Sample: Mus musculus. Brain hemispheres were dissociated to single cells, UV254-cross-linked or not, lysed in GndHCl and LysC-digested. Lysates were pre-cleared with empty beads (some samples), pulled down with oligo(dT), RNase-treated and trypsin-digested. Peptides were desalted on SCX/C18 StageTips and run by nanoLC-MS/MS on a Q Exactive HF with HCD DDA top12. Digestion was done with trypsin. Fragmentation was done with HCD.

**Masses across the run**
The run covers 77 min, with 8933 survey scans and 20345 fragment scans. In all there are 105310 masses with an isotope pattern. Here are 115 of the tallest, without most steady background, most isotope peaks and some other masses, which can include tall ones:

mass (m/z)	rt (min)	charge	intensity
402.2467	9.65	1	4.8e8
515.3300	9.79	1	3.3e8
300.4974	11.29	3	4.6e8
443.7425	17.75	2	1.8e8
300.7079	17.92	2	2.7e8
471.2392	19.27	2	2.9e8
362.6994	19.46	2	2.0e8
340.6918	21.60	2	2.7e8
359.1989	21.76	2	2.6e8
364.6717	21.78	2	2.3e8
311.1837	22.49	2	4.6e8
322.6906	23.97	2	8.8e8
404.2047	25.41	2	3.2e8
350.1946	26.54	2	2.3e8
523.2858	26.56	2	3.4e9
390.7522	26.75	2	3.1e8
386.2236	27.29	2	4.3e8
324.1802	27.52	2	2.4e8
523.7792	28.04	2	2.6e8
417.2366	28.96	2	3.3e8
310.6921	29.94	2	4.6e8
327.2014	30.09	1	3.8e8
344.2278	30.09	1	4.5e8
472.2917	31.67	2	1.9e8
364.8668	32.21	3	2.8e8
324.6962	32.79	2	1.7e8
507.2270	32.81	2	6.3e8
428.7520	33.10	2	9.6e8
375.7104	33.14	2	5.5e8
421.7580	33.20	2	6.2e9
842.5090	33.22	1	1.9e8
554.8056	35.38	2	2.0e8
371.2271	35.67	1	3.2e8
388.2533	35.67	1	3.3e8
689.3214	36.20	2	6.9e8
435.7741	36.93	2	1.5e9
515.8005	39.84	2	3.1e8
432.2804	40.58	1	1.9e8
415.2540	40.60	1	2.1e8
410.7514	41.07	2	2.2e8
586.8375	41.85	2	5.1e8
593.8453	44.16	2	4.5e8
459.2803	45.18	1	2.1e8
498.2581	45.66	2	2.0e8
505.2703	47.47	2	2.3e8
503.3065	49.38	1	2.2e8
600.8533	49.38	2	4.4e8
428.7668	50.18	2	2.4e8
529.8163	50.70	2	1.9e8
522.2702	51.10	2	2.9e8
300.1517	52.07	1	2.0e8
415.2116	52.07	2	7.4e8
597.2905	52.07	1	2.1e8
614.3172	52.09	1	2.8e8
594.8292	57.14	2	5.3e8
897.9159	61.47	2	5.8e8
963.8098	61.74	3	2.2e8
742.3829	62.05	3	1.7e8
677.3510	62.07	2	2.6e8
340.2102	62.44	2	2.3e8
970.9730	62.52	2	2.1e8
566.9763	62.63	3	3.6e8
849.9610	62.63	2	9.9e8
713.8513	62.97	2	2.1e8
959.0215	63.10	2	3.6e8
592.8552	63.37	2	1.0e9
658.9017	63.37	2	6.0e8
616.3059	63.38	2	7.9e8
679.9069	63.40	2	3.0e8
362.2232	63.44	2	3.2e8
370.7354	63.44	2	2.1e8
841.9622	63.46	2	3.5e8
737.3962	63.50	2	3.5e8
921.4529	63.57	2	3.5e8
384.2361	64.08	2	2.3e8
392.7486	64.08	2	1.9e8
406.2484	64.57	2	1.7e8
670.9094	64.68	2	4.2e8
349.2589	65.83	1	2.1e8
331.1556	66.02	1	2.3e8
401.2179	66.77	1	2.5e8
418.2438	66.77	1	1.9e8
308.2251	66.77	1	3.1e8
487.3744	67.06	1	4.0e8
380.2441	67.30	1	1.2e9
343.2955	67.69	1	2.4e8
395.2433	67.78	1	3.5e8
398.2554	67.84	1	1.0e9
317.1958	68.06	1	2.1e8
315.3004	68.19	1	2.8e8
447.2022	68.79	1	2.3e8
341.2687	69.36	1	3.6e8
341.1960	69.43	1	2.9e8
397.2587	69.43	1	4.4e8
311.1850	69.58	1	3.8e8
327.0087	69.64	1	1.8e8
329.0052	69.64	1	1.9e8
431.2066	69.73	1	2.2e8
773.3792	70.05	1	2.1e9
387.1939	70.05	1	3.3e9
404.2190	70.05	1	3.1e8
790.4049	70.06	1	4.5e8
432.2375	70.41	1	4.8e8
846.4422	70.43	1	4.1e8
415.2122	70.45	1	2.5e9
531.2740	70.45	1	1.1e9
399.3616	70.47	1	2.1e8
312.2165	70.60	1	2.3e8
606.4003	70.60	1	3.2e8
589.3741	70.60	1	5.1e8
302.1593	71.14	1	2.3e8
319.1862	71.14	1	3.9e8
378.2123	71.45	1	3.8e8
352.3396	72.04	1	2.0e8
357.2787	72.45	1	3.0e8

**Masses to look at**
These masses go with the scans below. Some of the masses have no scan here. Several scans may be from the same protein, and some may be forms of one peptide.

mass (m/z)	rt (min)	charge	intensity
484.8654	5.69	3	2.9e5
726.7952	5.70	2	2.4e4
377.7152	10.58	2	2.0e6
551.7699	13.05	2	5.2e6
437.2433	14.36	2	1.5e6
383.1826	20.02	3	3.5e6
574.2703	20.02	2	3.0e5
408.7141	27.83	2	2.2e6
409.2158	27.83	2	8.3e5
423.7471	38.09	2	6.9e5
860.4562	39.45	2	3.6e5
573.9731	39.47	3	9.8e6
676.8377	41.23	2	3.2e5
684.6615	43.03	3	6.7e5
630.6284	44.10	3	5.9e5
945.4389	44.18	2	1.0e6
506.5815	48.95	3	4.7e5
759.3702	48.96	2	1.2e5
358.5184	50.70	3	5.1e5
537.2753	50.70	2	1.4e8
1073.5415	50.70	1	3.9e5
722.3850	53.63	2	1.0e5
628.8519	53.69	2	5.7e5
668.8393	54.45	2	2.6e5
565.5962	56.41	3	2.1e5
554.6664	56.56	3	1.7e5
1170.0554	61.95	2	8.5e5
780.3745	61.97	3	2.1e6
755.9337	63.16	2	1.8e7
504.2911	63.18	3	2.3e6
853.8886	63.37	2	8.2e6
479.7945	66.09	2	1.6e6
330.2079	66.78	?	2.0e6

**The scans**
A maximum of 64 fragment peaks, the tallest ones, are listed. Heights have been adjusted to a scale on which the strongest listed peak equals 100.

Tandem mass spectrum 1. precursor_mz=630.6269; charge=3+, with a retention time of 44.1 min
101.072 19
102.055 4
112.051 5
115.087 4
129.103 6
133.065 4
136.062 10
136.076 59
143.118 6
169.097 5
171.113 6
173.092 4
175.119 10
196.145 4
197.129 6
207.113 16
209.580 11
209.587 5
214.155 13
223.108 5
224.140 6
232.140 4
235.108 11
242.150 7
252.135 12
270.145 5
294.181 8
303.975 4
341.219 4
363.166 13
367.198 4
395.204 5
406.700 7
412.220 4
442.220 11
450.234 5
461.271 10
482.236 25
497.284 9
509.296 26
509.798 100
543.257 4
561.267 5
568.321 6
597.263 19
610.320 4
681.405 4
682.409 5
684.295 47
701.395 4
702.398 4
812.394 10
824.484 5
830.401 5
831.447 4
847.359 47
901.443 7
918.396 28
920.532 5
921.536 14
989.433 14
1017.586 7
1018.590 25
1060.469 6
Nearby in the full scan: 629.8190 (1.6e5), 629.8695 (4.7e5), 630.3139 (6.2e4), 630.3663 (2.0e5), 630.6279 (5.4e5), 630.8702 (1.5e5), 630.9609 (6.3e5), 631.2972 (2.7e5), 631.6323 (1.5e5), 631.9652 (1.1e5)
Labelled peaks:
y1: 175.119
y2: 232.140
y3: 395.204
y4: 482.236
y5: 597.263
y6: 684.295
y7: 847.359
y8: 918.396
y9: 989.433
y10: 1060.469
b2: 235.108
b3: 363.166
b5: 561.267
b8: 830.401
b9: 901.443
b5-H2O: 543.257
b8-H2O: 812.394
a2: 207.113
int. PA: 169.097
int. AT: 173.092
int. TPA-H2O: 252.135
int. TPA: 270.145
int. PTPA: 367.198
int. PATAA: 412.220
Imm-Q: 101.072
Imm-Y: 136.076
Candidate peptides:
- YAQPTPATAAAYSDSYGR (prob. 99%)
Further peaks fit a co-eluting peptide: QLPPAALAPGAPR/2 at m/z 629.87, with b2 242.150, y5 497.284, y6 568.321, y7 681.405, y10 920.532, y11 1017.586

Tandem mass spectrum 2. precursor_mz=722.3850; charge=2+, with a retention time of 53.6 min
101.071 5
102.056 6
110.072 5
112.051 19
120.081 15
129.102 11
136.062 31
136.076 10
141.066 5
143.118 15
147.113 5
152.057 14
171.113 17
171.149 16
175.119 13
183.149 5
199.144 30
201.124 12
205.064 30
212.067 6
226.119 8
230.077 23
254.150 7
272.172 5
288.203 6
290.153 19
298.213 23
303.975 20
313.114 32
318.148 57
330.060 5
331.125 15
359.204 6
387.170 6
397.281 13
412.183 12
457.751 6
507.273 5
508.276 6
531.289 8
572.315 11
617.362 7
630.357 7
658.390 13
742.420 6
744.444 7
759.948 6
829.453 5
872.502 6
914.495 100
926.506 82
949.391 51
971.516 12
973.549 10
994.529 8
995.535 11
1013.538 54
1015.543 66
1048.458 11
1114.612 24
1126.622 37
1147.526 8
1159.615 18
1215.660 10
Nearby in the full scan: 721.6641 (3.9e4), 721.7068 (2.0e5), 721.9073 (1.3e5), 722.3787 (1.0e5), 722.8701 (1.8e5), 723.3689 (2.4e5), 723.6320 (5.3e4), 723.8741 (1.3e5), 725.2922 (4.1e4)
Labelled peaks:
y1: 175.119
y2: 272.172
y3: 359.204
y6: 572.315
y8: 742.420
y9: 829.453
y10: 926.506
y11: 1013.538
y11(2+): 507.273
y12: 1126.622
b2: 205.064
b3: 318.148
y11-H2O: 995.535
b2-CH4SO: 141.066
b3-CH4SO: 254.150
a3: 290.153
Candidate peptides:
- M[+15.9949]GLLSPSGIGGVSPR (prob. 99%)
Further peaks fit a co-eluting peptide: NDTVTPAELSELR/2 at m/z 722.87, with b2 230.077, y2 288.203, b3 331.125, y5 617.362, y8 914.495, y9 1015.543, y10 1114.612, y11 1215.660

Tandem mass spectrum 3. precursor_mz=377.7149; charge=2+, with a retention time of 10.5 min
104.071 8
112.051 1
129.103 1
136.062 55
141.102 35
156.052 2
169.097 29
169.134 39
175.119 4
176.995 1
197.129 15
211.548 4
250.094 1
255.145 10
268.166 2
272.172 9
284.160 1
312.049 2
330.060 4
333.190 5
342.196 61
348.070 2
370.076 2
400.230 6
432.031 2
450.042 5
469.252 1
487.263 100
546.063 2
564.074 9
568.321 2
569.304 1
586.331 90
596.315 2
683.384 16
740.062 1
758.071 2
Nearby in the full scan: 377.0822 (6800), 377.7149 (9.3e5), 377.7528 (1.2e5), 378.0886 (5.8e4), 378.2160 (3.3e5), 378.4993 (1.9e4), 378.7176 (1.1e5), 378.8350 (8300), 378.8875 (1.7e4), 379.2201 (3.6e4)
Labelled peaks:
y1: 175.119
y2: 272.172
y3: 400.230
y4: 487.263
y5: 586.331
y6: 683.384
y6(2+): 342.196
b2: 169.097
b3: 268.166
y2-NH3: 255.145
y4-H2O: 469.252
y5-H2O: 568.321
y5-NH3: 569.304
y6-H2O(2+): 333.190
a2: 141.102
int. PV-CO: 169.134
int. PV: 197.129
int. PVS: 284.160
Candidate peptides:
- APVSQPR (prob. 99%)

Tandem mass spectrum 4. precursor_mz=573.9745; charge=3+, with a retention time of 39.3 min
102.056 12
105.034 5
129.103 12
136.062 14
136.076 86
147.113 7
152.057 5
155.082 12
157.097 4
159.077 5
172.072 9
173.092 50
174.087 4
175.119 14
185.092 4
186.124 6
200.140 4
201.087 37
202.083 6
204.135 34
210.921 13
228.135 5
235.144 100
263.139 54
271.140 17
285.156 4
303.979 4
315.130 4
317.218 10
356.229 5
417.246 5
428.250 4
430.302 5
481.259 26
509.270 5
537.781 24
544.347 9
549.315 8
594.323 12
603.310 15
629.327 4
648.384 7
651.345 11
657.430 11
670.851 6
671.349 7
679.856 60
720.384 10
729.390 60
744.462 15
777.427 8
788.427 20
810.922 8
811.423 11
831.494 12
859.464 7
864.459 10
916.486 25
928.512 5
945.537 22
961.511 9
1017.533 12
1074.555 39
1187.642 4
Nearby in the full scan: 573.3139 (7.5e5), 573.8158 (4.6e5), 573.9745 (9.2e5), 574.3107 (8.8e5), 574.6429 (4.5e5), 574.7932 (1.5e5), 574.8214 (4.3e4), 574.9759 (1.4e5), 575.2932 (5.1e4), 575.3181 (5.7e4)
Labelled peaks:
y1: 175.119
y3: 417.246
y5: 603.310
y7: 788.427
y8: 859.464
y9: 916.486
y10: 1017.533
y10(2+): 509.270
y11: 1074.555
y11(2+): 537.781
y12: 1187.642
y12(2+): 594.323
y13(2+): 651.345
y14(2+): 679.856
y15(2+): 729.390
y16(2+): 810.922
b2: 263.139
y14-H2O(2+): 670.851
y14-NH3(2+): 671.349
y15-H2O(2+): 720.384
b6-NH3: 629.327
a2: 235.144
int. VG-CO: 129.103
int. VG: 157.097
int. GT: 159.077
int. GN: 172.072
int. GK: 186.124
int. NL-CO: 200.140
int. NL: 228.135
int. VGN: 271.140
int. GNL: 285.156
int. KGEL: 428.250
Imm-E: 102.056
Imm-Y: 136.076
y16(2+) 13C: 811.423
Candidate peptides:
- VYVGNLGTGAGKGELER (prob. 99%)

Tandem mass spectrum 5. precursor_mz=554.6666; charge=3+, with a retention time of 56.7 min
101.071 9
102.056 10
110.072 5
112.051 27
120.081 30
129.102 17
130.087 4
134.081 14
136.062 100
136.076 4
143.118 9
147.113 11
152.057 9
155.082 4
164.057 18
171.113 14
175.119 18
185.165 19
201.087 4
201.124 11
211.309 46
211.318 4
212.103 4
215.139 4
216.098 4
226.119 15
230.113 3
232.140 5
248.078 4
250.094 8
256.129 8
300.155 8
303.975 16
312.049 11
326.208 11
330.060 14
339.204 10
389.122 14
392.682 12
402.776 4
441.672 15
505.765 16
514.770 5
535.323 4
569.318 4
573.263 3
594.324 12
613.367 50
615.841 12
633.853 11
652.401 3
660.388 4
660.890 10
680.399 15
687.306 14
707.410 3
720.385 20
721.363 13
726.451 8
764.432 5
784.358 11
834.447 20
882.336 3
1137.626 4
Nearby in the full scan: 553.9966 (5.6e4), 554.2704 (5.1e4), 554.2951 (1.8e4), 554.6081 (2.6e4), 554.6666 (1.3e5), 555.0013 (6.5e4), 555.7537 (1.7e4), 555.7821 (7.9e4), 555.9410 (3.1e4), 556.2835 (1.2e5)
Labelled peaks: no assignments
Candidate peptides: no confident match

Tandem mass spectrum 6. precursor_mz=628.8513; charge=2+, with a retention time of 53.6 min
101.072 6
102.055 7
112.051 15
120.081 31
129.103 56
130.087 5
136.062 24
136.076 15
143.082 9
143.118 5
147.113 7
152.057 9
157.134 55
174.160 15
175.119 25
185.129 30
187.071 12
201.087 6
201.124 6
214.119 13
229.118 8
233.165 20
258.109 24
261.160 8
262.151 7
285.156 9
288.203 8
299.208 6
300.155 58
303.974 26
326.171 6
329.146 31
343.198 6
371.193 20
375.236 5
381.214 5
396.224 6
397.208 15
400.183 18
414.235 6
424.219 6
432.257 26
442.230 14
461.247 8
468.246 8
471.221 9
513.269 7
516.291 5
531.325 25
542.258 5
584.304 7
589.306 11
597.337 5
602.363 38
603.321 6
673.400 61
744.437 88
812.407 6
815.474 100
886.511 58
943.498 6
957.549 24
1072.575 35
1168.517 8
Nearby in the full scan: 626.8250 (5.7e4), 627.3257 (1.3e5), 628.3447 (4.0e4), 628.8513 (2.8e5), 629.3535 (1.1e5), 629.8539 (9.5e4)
Labelled peaks:
y1: 175.119
y2: 262.151
y3: 375.236
y4: 432.257
y5: 531.325
y6: 602.363
y7: 673.400
y8: 744.437
y9: 815.474
y10: 886.511
y11: 957.549
y12: 1072.575
b2: 185.129
b3: 300.155
b4: 371.193
b5: 442.230
b6: 513.269
b7: 584.304
b5-H2O: 424.219
a2: 157.134
a4: 343.198
a5: 414.235
int. AA: 143.082
int. DA: 187.071
int. LS: 201.124
int. AAA: 214.119
int. LD: 229.118
int. DAA: 258.109
int. AAAA: 285.156
int. DAAA: 329.146
Candidate peptides:
- ALDAAAAAAVGLSR (prob. 99%)

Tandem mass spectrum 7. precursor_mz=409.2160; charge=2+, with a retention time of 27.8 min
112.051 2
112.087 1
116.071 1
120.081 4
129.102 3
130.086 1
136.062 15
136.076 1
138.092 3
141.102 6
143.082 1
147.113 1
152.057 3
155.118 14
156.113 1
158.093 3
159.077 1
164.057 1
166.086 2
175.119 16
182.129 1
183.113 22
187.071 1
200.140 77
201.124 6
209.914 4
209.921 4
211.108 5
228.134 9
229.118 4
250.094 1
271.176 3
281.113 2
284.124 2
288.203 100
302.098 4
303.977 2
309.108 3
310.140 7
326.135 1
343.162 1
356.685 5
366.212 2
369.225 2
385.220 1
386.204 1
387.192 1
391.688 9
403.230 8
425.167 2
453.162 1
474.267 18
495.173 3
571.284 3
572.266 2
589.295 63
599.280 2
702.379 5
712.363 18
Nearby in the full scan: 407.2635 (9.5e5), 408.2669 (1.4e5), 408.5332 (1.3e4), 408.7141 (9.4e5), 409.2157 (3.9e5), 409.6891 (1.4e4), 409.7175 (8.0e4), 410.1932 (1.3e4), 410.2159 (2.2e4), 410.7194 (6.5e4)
Labelled peaks:
y1: 175.119
y2: 288.203
y3: 403.230
y4: 474.267
y5: 589.295
y6: 702.379
b2: 228.134
b3: 343.162
y1-NH3: 158.093
y2-NH3: 271.176
y3-H2O: 385.220
y3-NH3: 386.204
y5-H2O: 571.284
y5-NH3: 572.266
b2-NH3: 211.108
b3-NH3: 326.135
a2: 200.140
int. DA-CO: 159.077
int. DA: 187.071
int. LD-CO: 201.124
int. LD: 229.118
int. DAD: 302.098
Imm-R-NH3: 112.087
Candidate peptides:
- NLDADLR as its M+1 isotope (prob. 99%)

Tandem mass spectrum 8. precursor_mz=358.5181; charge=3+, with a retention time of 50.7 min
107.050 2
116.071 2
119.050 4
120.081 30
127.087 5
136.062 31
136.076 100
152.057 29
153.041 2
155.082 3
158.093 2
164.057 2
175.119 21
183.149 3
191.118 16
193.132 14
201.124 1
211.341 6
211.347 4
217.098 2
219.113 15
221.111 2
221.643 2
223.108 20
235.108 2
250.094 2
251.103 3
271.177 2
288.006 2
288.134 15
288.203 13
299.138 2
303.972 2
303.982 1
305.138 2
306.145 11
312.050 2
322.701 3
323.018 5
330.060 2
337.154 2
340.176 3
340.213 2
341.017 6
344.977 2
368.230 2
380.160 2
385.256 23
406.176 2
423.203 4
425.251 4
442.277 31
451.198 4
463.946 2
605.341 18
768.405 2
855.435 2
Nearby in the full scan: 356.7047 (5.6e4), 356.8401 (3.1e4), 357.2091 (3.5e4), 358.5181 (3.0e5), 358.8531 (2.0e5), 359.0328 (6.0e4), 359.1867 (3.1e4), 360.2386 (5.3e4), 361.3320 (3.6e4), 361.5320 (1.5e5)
Labelled peaks:
y1: 175.119
y2: 288.203
y3: 385.256
y3(2+): 193.132
y4: 442.277
y4(2+): 221.643
y5: 605.341
y6: 768.405
y7: 855.435
b2: 219.113
b3: 306.145
y1-NH3: 158.093
y2-NH3: 271.177
y3-NH3: 368.230
y4-NH3: 425.251
b3-H2O: 288.134
b4-H2O: 451.198
a2: 191.118
int. GP-CO: 127.087
int. GP: 155.082
int. FS-H2O: 217.098
int. SY-CO: 223.108
int. FS: 235.108
int. SY: 251.103
Imm-F: 120.081
Imm-Y: 136.076
Candidate peptides:
- AFSYYGPLR (prob. 99%)

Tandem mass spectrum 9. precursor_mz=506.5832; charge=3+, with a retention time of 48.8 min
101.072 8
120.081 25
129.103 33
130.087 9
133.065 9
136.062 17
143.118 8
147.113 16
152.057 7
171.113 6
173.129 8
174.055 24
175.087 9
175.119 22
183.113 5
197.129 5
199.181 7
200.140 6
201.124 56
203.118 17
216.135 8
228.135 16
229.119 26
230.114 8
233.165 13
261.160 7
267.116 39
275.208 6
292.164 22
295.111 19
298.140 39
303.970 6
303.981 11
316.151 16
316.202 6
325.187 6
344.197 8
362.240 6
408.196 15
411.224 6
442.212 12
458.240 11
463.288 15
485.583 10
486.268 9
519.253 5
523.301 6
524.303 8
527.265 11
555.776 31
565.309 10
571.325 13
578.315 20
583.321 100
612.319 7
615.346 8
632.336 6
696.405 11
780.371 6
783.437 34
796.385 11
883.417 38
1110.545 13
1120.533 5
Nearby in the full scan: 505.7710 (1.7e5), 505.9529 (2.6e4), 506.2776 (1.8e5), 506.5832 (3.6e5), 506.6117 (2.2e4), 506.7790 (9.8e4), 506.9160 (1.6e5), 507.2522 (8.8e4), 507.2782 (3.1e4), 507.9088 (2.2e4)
Labelled peaks:
y1: 147.113
y2: 275.208
y3: 362.240
y4: 463.288
y5: 578.315
y6: 796.385
y7: 883.417
y7(2+): 442.212
y9(2+): 527.265
y10: 1110.545
y10(2+): 555.776
y11(2+): 612.319
b2: 295.111
b3: 408.196
y1-H2O: 129.103
y1-NH3: 130.087
b3-CH4SO: 344.197
b5-CH4SO: 458.240
b6-CH4SO: 571.325
a2: 267.116
int. IGG: 228.135
Imm-F: 120.081
Candidate peptides:
- M[+15.9949]FIGGLSW[+31.9898]DTSKK (prob. 90%)

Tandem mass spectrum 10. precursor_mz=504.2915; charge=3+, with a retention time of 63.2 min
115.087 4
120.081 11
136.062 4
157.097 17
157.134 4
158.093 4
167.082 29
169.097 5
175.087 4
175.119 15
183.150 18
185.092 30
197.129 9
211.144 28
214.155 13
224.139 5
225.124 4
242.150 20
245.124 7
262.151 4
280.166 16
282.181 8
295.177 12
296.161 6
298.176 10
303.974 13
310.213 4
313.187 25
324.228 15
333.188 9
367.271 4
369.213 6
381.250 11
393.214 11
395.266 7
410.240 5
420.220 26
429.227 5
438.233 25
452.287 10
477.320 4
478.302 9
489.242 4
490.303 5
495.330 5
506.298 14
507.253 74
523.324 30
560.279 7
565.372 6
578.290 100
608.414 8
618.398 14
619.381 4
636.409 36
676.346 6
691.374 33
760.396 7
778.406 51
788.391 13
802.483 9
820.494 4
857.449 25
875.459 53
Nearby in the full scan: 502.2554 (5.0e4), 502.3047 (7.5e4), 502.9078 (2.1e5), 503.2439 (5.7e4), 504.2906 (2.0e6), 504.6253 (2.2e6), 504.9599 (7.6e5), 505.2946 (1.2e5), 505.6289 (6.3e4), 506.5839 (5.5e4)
Labelled peaks:
y1: 175.119
y2: 262.151
y3: 333.188
y4: 420.220
y5: 507.253
y6: 578.290
y7: 691.374
y8: 778.406
y9: 875.459
y9(2+): 438.233
b2: 242.150
b3: 313.187
b4: 410.240
b5: 523.324
b6: 636.409
b8: 820.494
y1-NH3: 158.093
y2-NH3: 245.124
y5-H2O: 489.242
y6-H2O: 560.279
y8-H2O: 760.396
y9-H2O: 857.449
y9-H2O(2+): 429.227
b2-H2O: 224.139
b2-NH3: 225.124
b3-H2O: 295.177
b3-NH3: 296.161
b4-NH3: 393.214
b5-NH3: 506.298
b6-H2O: 618.398
b6-NH3: 619.381
b8-H2O: 802.483
a2: 214.155
a5: 495.330
a6: 608.414
int. PS-CO: 157.097
int. PS-H2O: 167.082
int. AP: 169.097
int. PL-CO: 183.150
int. PS: 185.092
int. PL: 211.144
int. LPS-H2O: 280.166
int. LAP: 282.181
int. LPS: 298.176
int. PLL: 324.228
int. PSLA: 369.213
int. LAPL: 395.266
Candidate peptides:
- QLAPLLPSLASSASR (prob. 99%)

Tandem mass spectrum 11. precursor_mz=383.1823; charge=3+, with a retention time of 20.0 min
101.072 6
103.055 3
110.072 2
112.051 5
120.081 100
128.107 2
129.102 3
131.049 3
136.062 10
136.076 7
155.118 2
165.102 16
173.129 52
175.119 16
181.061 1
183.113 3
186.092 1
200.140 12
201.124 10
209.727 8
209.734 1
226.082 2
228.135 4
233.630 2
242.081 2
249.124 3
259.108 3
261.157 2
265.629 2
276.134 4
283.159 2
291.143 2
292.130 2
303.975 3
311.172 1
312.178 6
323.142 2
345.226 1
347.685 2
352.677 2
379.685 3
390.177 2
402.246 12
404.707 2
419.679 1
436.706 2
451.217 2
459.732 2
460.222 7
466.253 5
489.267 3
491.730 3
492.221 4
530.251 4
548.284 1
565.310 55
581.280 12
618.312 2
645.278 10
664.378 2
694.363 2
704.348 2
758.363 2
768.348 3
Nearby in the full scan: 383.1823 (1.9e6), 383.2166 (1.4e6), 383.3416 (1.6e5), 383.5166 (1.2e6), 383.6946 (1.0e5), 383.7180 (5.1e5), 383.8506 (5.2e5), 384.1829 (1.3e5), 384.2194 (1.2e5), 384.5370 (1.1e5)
Labelled peaks:
y1: 175.119
y2: 312.178
y4: 530.251
y4(2+): 265.629
y5: 645.278
y5(2+): 323.142
y6: 758.363
y6(2+): 379.685
y7(2+): 436.706
b2: 276.134
b3: 390.177
y4-CH4SO: 466.253
y4-CH4SO(2+): 233.630
y5-CH4SO: 581.280
y5-CH4SO(2+): 291.143
y6-CH4SO: 694.363
y6-CH4SO(2+): 347.685
y7-CH4SO(2+): 404.707
y8-H2O(2+): 491.730
y8-NH3(2+): 492.221
b2-NH3: 259.108
Imm-Q: 101.072
Imm-H: 110.072
Imm-F: 120.081
Candidate peptides:
- FQNLDM[+15.9949]AHR (prob. 99%)

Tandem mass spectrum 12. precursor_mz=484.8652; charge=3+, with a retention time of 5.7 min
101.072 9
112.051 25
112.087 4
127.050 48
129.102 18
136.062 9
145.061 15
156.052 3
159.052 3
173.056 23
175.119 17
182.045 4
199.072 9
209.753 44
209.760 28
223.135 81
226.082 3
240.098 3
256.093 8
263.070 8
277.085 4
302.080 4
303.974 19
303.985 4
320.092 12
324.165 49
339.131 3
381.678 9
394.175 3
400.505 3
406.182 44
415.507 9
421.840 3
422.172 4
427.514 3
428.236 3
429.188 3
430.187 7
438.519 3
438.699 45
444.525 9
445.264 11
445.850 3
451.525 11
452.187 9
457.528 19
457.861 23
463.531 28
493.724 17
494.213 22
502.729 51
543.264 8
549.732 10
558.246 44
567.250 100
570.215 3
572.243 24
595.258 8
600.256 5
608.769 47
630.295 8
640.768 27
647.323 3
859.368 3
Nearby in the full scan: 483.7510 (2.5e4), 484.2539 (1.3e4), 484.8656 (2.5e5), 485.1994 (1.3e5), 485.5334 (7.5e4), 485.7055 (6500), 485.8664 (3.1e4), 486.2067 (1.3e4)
Labelled peaks:
y1: 175.119
y3: 445.264
y3(2+): 223.135
y5: 647.323
y5(2+): 324.165
y6(2+): 381.678
y7(2+): 438.699
y8(2+): 502.729
y9(2+): 567.250
y10(2+): 640.768
y10(3+): 427.514
b2: 173.056
b3: 320.092
y3-NH3: 428.236
y4-NH3: 543.264
y5-NH3: 630.295
y7-NH3: 859.368
y7-NH3(2+): 430.187
y8-H2O(2+): 493.724
y8-NH3(2+): 494.213
y9-H2O(2+): 558.246
y10-CH4SO(2+): 608.769
b3-CH4SO: 256.093
b3-H2O: 302.080
a2: 145.061
prec-CH4SO(3+): 463.531
int. DM[+15.9949]: 263.070
int. M[+15.9949]E: 277.085
Imm-Q: 101.072
Imm-R-NH3: 112.087
Candidate peptides:
- GDM[+15.9949]EQNDSDNRR (prob. 99%)

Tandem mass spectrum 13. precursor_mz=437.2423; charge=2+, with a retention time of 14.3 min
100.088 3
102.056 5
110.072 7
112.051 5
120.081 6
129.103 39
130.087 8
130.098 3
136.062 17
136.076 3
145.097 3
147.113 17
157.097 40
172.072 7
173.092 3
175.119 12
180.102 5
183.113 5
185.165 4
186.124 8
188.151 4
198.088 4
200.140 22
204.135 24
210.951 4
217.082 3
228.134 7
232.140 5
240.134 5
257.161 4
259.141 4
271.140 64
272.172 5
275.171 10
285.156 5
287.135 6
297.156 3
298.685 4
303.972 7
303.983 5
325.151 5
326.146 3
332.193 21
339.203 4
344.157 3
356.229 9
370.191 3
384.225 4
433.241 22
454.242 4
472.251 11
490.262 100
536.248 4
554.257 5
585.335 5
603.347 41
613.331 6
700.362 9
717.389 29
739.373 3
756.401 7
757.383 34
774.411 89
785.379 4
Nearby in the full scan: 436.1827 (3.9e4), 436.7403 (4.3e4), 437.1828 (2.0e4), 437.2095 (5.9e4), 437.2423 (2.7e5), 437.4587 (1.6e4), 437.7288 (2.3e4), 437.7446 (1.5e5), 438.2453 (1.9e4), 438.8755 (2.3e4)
Labelled peaks:
y1: 147.113
y2: 204.135
y3: 275.171
y4: 332.193
y5: 433.241
y6: 490.262
y7: 603.347
y8: 717.389
y9: 774.411
b2: 157.097
b3: 271.140
b4: 384.225
y1-NH3: 130.087
y2-H2O: 186.124
y3-H2O: 257.161
y6-H2O: 472.251
y7-H2O: 585.335
y8-NH3: 700.362
y9-H2O: 756.401
y9-NH3: 757.383
a2: 129.103
a4: 356.229
int. GN: 172.072
int. NL-CO: 200.140
int. NL: 228.134
int. GNL: 285.156
int. GTGA: 287.135
Candidate peptides:
- VGNLGTGAGK (prob. 99%)

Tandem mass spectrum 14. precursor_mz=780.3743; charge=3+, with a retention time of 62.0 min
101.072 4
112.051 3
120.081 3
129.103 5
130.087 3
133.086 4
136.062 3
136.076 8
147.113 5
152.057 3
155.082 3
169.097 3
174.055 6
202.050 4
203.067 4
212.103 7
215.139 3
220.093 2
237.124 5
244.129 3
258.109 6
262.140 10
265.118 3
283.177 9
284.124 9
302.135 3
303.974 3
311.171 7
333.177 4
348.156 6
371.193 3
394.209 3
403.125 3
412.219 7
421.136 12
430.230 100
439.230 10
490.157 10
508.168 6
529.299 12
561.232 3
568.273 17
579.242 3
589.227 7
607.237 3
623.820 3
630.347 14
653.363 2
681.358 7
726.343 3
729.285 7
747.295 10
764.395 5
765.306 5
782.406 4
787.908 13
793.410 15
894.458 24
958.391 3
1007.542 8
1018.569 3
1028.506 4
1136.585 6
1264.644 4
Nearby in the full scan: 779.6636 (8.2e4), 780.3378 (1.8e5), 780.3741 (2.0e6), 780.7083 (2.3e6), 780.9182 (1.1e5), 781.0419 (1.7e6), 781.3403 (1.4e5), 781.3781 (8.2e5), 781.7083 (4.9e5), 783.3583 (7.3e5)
Labelled peaks:
y1: 147.113
y2: 262.140
y3: 333.177
y4: 430.230
y5: 529.299
y6: 630.347
y7: 793.410
y8: 894.458
y9: 1007.542
y10: 1136.585
y11: 1264.644
y15(2+): 787.908
b2: 203.067
b3: 421.136
b4: 508.168
b5: 607.237
b7: 765.306
y1-H2O: 129.103
y1-NH3: 130.087
y2-H2O: 244.129
y4-H2O: 412.219
y11-H2O(2+): 623.820
b3-H2O: 403.125
b4-H2O: 490.157
b5-H2O: 589.227
b7-H2O: 747.295
b10-H2O: 958.391
a5: 579.242
int. PG: 155.082
int. PA: 169.097
int. PGG: 212.103
int. IT: 215.139
int. TY-CO: 237.124
int. QE: 258.109
int. TY: 265.118
int. PAD: 284.124
int. PGGV: 311.171
int. QEI: 371.193
int. PGGVQ: 439.230
int. PGGVQE: 568.273
Imm-Q: 101.072
Imm-Y: 136.076
Candidate peptides:
- SDW[+31.9898]SVGTPGGVQEITYTVPADK (prob. 90%)

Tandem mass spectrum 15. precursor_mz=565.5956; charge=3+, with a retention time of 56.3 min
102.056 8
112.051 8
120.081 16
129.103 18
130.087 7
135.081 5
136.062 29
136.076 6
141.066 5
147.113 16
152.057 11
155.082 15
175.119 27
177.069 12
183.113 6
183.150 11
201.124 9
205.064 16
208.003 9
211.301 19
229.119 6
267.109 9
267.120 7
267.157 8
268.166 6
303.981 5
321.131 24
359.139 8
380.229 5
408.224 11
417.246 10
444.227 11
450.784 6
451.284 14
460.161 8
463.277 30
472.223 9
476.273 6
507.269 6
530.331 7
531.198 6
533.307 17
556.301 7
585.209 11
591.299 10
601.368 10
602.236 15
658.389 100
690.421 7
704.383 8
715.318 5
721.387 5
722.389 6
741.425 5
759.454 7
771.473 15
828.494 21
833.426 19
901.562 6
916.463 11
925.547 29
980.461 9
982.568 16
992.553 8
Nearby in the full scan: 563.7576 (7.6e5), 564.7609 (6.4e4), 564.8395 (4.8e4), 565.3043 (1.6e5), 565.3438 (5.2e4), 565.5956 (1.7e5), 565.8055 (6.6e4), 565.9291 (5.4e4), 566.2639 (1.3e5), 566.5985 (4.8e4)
Labelled peaks:
y1: 147.113
y4: 476.273
y5: 591.299
y6: 704.383
y7: 833.426
y8: 980.461
b4: 460.161
b5: 531.198
b6: 602.236
b7: 715.318
y1-H2O: 129.103
y1-NH3: 130.087
y8-CH4SO: 916.463
b6-NH3: 585.209
Imm-E: 102.056
Candidate peptides:
- C[+57.0215]GNQAAIM[+15.9949]ELDDTLK (prob. 90%)

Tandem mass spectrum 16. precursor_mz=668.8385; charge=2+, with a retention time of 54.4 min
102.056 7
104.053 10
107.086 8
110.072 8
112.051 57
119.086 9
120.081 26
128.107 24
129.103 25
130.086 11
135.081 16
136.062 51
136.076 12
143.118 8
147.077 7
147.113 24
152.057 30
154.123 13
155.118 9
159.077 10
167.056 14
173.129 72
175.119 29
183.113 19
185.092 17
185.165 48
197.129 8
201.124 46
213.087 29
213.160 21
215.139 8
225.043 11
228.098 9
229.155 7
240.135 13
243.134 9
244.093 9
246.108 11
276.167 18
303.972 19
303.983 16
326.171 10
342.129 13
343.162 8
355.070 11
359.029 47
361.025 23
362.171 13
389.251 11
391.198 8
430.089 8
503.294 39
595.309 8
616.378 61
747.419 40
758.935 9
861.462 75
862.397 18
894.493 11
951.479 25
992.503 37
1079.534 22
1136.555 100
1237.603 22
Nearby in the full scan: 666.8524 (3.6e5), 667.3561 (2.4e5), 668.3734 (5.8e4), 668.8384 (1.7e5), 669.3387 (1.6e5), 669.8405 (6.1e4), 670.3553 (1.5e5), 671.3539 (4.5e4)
Labelled peaks:
y1: 175.119
y2: 276.167
y3: 389.251
y4: 503.294
y5: 616.378
y6: 747.419
y7: 861.462
y8: 992.503
y9: 1079.534
y10: 1136.555
y11: 1237.603
b2: 201.124
b2-H2O: 183.113
b3-H2O: 240.135
a2: 173.129
int. TG: 159.077
int. LT-H2O: 197.129
int. LT: 215.139
int. TGS-H2O: 228.098
int. TGS: 246.108
Imm-M: 104.053
Candidate peptides:
- VTGSMNMLNLTR (prob. 99%)

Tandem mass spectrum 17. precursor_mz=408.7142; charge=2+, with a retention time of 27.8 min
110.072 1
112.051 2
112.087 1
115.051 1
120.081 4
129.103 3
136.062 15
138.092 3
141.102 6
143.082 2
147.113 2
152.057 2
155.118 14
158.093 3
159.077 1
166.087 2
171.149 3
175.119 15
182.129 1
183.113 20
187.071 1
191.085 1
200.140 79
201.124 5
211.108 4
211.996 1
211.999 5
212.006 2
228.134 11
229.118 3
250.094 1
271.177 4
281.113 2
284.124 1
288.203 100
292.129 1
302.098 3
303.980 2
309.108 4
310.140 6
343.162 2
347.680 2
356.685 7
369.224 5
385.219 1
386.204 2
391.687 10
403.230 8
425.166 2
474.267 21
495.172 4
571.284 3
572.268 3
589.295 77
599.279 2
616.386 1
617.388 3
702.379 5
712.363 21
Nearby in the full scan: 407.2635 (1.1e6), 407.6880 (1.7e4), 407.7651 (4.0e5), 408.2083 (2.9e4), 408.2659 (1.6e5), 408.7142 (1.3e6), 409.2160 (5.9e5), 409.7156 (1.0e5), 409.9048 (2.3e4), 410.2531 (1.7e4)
Labelled peaks:
y1: 175.119
y2: 288.203
y3: 403.230
y4: 474.267
y5: 589.295
y6: 702.379
b2: 228.134
b3: 343.162
y1-NH3: 158.093
y2-NH3: 271.177
y3-H2O: 385.219
y3-NH3: 386.204
y5-H2O: 571.284
y5-NH3: 572.268
b2-NH3: 211.108
a2: 200.140
int. DA-CO: 159.077
int. DA: 187.071
int. LD-CO: 201.124
int. LD: 229.118
int. DAD: 302.098
Imm-R-NH3: 112.087
Candidate peptides:
- NLDADLR (prob. 99%)

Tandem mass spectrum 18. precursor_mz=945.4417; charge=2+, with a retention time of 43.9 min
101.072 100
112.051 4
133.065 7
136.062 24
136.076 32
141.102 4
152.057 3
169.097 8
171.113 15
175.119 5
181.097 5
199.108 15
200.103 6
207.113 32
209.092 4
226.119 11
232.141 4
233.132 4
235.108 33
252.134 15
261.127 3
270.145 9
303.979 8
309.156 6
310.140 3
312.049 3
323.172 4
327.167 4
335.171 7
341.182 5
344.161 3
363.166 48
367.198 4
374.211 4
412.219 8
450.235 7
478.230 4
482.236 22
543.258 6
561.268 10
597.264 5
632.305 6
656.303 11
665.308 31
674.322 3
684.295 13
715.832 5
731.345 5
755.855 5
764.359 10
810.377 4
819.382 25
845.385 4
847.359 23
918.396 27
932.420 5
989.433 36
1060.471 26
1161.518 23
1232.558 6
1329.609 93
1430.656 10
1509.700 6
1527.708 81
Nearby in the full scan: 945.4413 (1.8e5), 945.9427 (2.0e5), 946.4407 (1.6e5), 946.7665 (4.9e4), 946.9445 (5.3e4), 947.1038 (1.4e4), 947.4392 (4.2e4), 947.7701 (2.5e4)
The same neutral mass as scan 1, in a different charge state and at about the same time. Recurring here: that scan's y2, y4, y5, y6, y7, y8, y9 and y10.
Labelled peaks:
y1: 175.119
y2: 232.141
y4: 482.236
y5: 597.264
y6: 684.295
y7: 847.359
y8: 918.396
y9: 989.433
y10: 1060.471
y11: 1161.518
y12: 1232.558
y13: 1329.609
y13(2+): 665.308
y14: 1430.656
y14(2+): 715.832
y15: 1527.708
y15(2+): 764.359
b2: 235.108
b3: 363.166
b5: 561.268
y13-H2O(2+): 656.303
y15-H2O: 1509.700
y16-H2O(2+): 819.382
b5-H2O: 543.258
a2: 207.113
a3: 335.171
int. PA-CO: 141.102
int. PA: 169.097
int. PT-CO: 171.113
int. PT-H2O: 181.097
int. PT: 199.108
int. AQ: 200.103
int. QP: 226.119
int. TPA-H2O: 252.134
int. TPA: 270.145
int. QPT-H2O: 309.156
int. QPT: 327.167
int. PATA: 341.182
int. PTPA: 367.198
int. PATAA: 412.219
Imm-Q: 101.072
Imm-Y: 136.076
Candidate peptides:
- YAQPTPATAAAYSDSYGR (prob. 99%)
Further peaks fit a co-eluting peptide: M[+15.9949]IISTMEPQVSNGPTSNTSNGPSSNNR/3 at m/z 946.11, with b2 261.127, b3 374.211, y6 674.322, y7 731.345, y8 845.385, y9 932.420

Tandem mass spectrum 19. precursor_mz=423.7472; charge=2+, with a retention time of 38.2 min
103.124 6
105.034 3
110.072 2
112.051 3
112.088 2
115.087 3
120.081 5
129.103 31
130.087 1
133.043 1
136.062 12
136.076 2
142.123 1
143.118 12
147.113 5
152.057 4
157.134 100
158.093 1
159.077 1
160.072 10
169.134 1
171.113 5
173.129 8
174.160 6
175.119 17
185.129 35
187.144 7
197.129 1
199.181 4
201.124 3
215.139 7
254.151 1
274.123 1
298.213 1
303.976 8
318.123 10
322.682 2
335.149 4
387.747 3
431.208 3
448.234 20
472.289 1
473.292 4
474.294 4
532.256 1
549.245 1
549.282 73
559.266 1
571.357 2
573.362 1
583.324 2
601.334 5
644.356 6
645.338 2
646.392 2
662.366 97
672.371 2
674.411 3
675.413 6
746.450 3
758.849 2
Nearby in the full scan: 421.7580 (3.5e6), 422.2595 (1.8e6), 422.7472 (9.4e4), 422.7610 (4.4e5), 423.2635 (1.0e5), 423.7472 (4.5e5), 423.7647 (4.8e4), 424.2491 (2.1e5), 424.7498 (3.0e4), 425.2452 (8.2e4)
Labelled peaks:
y1: 175.119
y2: 335.149
y3: 448.234
y4: 549.282
y5: 662.366
b2: 185.129
b3: 298.213
b6: 672.371
y1-NH3: 158.093
y2-NH3: 318.123
y3-NH3: 431.208
y4-NH3: 532.256
y5-H2O: 644.356
y5-NH3: 645.338
y5-H2O(2+): 322.682
a2: 157.134
int. IT-CO: 187.144
int. IT-H2O: 197.129
int. IT: 215.139
int. IC[+57.0215]: 274.123
Imm-R-NH3: 112.088
Imm-C(cam): 133.043
Candidate peptides:
- AIITIC[+57.0215]R (prob. 99%)

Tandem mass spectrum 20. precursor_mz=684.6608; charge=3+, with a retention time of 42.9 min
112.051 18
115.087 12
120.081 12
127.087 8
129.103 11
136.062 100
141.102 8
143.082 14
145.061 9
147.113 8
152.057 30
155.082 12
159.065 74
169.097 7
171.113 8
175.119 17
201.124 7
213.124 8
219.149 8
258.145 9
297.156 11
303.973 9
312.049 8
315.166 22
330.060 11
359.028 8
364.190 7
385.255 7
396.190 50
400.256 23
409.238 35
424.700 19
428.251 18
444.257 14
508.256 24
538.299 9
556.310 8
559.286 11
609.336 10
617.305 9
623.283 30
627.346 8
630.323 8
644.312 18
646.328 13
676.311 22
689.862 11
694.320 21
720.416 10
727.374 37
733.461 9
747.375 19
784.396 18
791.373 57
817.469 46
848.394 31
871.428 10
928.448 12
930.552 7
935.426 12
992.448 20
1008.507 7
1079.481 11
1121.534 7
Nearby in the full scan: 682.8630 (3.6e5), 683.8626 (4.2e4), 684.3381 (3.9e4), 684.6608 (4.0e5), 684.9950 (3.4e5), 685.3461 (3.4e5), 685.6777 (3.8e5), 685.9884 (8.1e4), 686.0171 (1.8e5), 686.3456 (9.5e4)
Labelled peaks:
y1: 175.119
y4: 508.256
y5: 623.283
y6: 694.320
y7: 791.373
y7(2+): 396.190
y8: 848.394
y8(2+): 424.700
y9: 935.426
y10: 992.448
y11: 1079.481
b2: 145.061
b3: 258.145
b4: 315.166
b5: 428.251
b7: 556.310
b8: 627.346
y4-CH4SO: 444.257
y5-CH4SO: 559.286
y6-CH4SO: 630.323
y6-H2O: 676.311
y7-CH4SO: 727.374
y7-CH4SO(2+): 364.190
y8-CH4SO: 784.396
y9-CH4SO: 871.428
y10-CH4SO: 928.448
b4-H2O: 297.156
b7-H2O: 538.299
b8-H2O: 609.336
a5: 400.256
Candidate peptides:
- SGLGLGAASASTSGSGPADSVM[+15.9949]R (prob. 99%)

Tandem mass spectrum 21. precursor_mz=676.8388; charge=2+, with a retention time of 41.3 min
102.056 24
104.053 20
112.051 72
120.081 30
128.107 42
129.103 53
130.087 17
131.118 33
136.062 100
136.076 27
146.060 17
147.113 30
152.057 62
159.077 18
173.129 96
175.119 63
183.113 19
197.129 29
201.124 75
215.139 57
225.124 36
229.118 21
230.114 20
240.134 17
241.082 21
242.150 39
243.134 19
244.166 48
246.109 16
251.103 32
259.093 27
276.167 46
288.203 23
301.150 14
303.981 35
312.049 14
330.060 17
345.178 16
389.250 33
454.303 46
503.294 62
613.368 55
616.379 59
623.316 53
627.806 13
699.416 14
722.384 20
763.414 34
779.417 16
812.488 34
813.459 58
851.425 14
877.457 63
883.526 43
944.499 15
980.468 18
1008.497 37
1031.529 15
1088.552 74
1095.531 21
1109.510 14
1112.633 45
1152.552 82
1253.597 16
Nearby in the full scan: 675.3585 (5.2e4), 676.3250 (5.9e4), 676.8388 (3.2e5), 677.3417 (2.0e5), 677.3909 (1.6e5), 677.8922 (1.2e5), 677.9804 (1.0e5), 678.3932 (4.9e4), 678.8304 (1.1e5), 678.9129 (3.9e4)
Relative to scan 16, the neutral mass is about 16.00 Da heavier. The peaks in common include that scan's b2, y1, y2, y3, y4 and y5. Shifted by that mass: scan 16's y6 to 763.414, y7 to 877.457, y8 to 1008.497, y9 to 1095.531, y10 to 1152.552.
Labelled peaks:
y1: 175.119
y2: 276.167
y3: 389.250
y4: 503.294
y5: 616.379
y6: 763.414
y7: 877.457
y8: 1008.497
y9: 1095.531
y10: 1152.552
y11: 1253.597
b2: 201.124
b4: 345.178
y6-CH4SO: 699.416
y7-CH4SO: 813.459
y8-CH4SO: 944.499
y9-CH4SO: 1031.529
y10-CH4SO: 1088.552
b2-H2O: 183.113
b3-H2O: 240.134
a2: 173.129
int. TGS: 246.109
Imm-M: 104.053
Candidate peptides:
- VTGSMNM[+15.9949]LNLTR (prob. 99%)

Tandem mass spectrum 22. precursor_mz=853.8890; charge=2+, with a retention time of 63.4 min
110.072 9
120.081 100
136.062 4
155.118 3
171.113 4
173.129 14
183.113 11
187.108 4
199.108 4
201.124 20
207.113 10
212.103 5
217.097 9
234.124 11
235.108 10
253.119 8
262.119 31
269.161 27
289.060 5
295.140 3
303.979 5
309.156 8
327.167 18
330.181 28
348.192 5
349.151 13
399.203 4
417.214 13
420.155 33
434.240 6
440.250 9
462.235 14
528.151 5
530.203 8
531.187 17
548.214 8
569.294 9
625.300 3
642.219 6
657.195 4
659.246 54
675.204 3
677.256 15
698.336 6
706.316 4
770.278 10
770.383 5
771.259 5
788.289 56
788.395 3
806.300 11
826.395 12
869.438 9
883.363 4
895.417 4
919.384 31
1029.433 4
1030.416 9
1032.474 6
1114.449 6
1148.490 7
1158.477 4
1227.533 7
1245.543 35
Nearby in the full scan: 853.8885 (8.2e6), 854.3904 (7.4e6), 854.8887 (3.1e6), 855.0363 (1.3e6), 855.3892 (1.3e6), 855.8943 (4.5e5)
Labelled peaks:
y2: 269.161
y3: 420.155
y4: 548.214
y5: 677.256
y6: 806.300
y7: 919.384
y9: 1148.490
y10: 1245.543
b2: 201.124
b3: 348.192
b4: 462.235
b7: 788.395
y4-H2O: 530.203
y4-NH3: 531.187
y5-H2O: 659.246
y6-H2O: 788.289
y8-H2O: 1029.433
y8-NH3: 1030.416
y10-H2O: 1227.533
b2-H2O: 183.113
b3-H2O: 330.181
b7-H2O: 770.383
a2: 173.129
a4: 434.240
int. PT-CO: 171.113
int. PT: 199.108
int. SF-CO: 207.113
int. NP: 212.103
int. SF-H2O: 217.097
int. FN-CO: 234.124
int. SF: 235.108
int. FN: 262.119
int. C[+47.9847]H: 289.060
int. PTQ-H2O: 309.156
int. PTQ: 327.167
int. SFN: 349.151
int. PTQL: 440.250
int. PTQLE: 569.294
int. PTQLEE: 698.336
Imm-H: 110.072
Imm-F: 120.081
Candidate peptides:
- LSFNPTQLEEQC[+47.9847]HI (prob. 90%)

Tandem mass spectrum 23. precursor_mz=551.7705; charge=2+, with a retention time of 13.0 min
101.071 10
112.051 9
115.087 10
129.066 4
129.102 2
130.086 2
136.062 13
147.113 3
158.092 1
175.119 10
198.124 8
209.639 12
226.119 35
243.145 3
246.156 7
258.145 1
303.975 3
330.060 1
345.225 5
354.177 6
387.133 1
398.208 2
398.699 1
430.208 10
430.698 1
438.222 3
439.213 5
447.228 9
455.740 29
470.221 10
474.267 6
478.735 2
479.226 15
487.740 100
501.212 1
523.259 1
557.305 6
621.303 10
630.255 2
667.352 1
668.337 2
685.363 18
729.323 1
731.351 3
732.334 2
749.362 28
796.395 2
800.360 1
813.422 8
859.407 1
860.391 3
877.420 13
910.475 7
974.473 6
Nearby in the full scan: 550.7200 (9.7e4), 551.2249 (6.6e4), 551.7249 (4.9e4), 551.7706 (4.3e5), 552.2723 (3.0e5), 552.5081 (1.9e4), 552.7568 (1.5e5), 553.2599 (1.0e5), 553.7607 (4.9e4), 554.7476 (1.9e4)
Labelled peaks:
y1: 175.119
y2: 246.156
y3: 345.225
y4: 474.267
y5: 621.303
y6: 749.362
y7: 877.420
y7(2+): 439.213
y8: 974.473
y8(2+): 487.740
y9(2+): 523.259
b2: 129.066
b3: 226.119
b4: 354.177
y1-NH3: 158.092
y5-CH4SO: 557.305
y6-CH4SO: 685.363
y6-H2O: 731.351
y6-NH3: 732.334
y7-CH4SO: 813.422
y7-H2O: 859.407
y7-NH3: 860.391
y7-H2O(2+): 430.208
y7-NH3(2+): 430.698
y8-CH4SO: 910.475
y8-CH4SO(2+): 455.740
y8-H2O(2+): 478.735
y8-NH3(2+): 479.226
a2: 101.071
a3: 198.124
int. PQQM[+15.9949]: 501.212
int. PQQM[+15.9949]E: 630.255
int. PQQM[+15.9949]EV: 729.323
Candidate peptides:
- GAPQQM[+15.9949]EVAR (prob. 99%)

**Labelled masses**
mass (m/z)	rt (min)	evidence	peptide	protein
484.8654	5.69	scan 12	GDM[+15.9949]EQNDSDNRR	G3bp2
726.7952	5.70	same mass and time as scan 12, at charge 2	GDM[+15.9949]EQNDSDNRR	G3bp2
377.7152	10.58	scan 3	APVSQPR	G3bp2
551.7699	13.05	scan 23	GAPQQM[+15.9949]EVAR	Fubp3
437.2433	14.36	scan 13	VGNLGTGAGK	Srsf7
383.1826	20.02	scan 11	FQNLDM[+15.9949]AHR	Rbm15b
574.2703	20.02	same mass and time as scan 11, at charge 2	FQNLDM[+15.9949]AHR	Rbm15b
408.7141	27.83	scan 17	NLDADLR	Rbm15b
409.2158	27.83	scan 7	NLDADLR as its M+1 isotope	Rbm15b
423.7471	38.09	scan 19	AIITIC[+57.0215]R	Mrps5
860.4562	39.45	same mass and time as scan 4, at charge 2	VYVGNLGTGAGKGELER	Srsf7
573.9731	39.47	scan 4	VYVGNLGTGAGKGELER	Srsf7
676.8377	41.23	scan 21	VTGSMNM[+15.9949]LNLTR	Mrps5
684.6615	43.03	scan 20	SGLGLGAASASTSGSGPADSVM[+15.9949]R	Map6
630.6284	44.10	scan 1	YAQPTPATAAAYSDSYGR	Rbfox1
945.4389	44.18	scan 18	YAQPTPATAAAYSDSYGR	Rbfox1
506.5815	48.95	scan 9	M[+15.9949]FIGGLSW[+31.9898]DTSKK	Hnrnpdl
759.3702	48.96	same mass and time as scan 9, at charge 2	M[+15.9949]FIGGLSW[+31.9898]DTSKK	Hnrnpdl
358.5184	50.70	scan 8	AFSYYGPLR	Srsf7
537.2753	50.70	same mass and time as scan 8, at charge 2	AFSYYGPLR	Srsf7
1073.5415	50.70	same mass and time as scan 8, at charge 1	AFSYYGPLR	Srsf7
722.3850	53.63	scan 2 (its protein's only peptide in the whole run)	M[+15.9949]GLLSPSGIGGVSPR	Samd4b (rests on one peptide)
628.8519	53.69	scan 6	ALDAAAAAAVGLSR	Rbm15b
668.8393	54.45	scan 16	VTGSMNMLNLTR	Mrps5
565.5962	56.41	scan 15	C[+57.0215]GNQAAIM[+15.9949]ELDDTLK	Ppp2ca (or a close relative)
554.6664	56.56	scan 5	unassigned	-
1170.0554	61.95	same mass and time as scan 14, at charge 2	SDW[+31.9898]SVGTPGGVQEITYTVPADK	Fubp3
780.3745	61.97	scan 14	SDW[+31.9898]SVGTPGGVQEITYTVPADK	Fubp3
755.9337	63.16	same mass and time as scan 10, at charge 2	QLAPLLPSLASSASR	Hnrnpdl
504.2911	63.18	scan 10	QLAPLLPSLASSASR	Hnrnpdl
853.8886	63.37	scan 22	LSFNPTQLEEQC[+47.9847]HI	LGB of Bos taurus, a contaminant
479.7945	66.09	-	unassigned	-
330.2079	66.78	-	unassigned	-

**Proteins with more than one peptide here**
- Scans 3 and 12: 2 peptides of Ras GTPase-activating protein-binding protein 2 (G3bp2, P97379). These scans cover residues 271-277 and 312-323 of its 482 residues.
- Scans 4, 8 and 13: 3 peptides of Serine/arginine-rich splicing factor 7 (Srsf7, Q8BL97). These scans cover residues 42-67 of its 267 residues.
- Scans 6, 7, 11 and 17: 3 peptides of Putative RNA-binding protein 15B (Rbm15b, Q6PHZ5). These scans cover residues 283-296, 380-388 and 518-524 of its 887 residues.
- Scans 9 and 10: 2 peptides of Heterogeneous nuclear ribonucleoprotein D-like (Hnrnpdl, D3YTQ3). These scans cover residues 37-51 and 150-162 of its 420 residues.
- Scans 14 and 23: 2 peptides of Far upstream element (FUSE) binding protein 3 (Fubp3, A2AJ72). These scans cover residues 344-365 and 409-418 of its 569 residues.
- Scans 16, 19 and 21: 2 peptides of Small ribosomal subunit protein uS5m (Mrps5, Q99N87). These scans cover residues 321-327 and 338-349 of its 432 residues.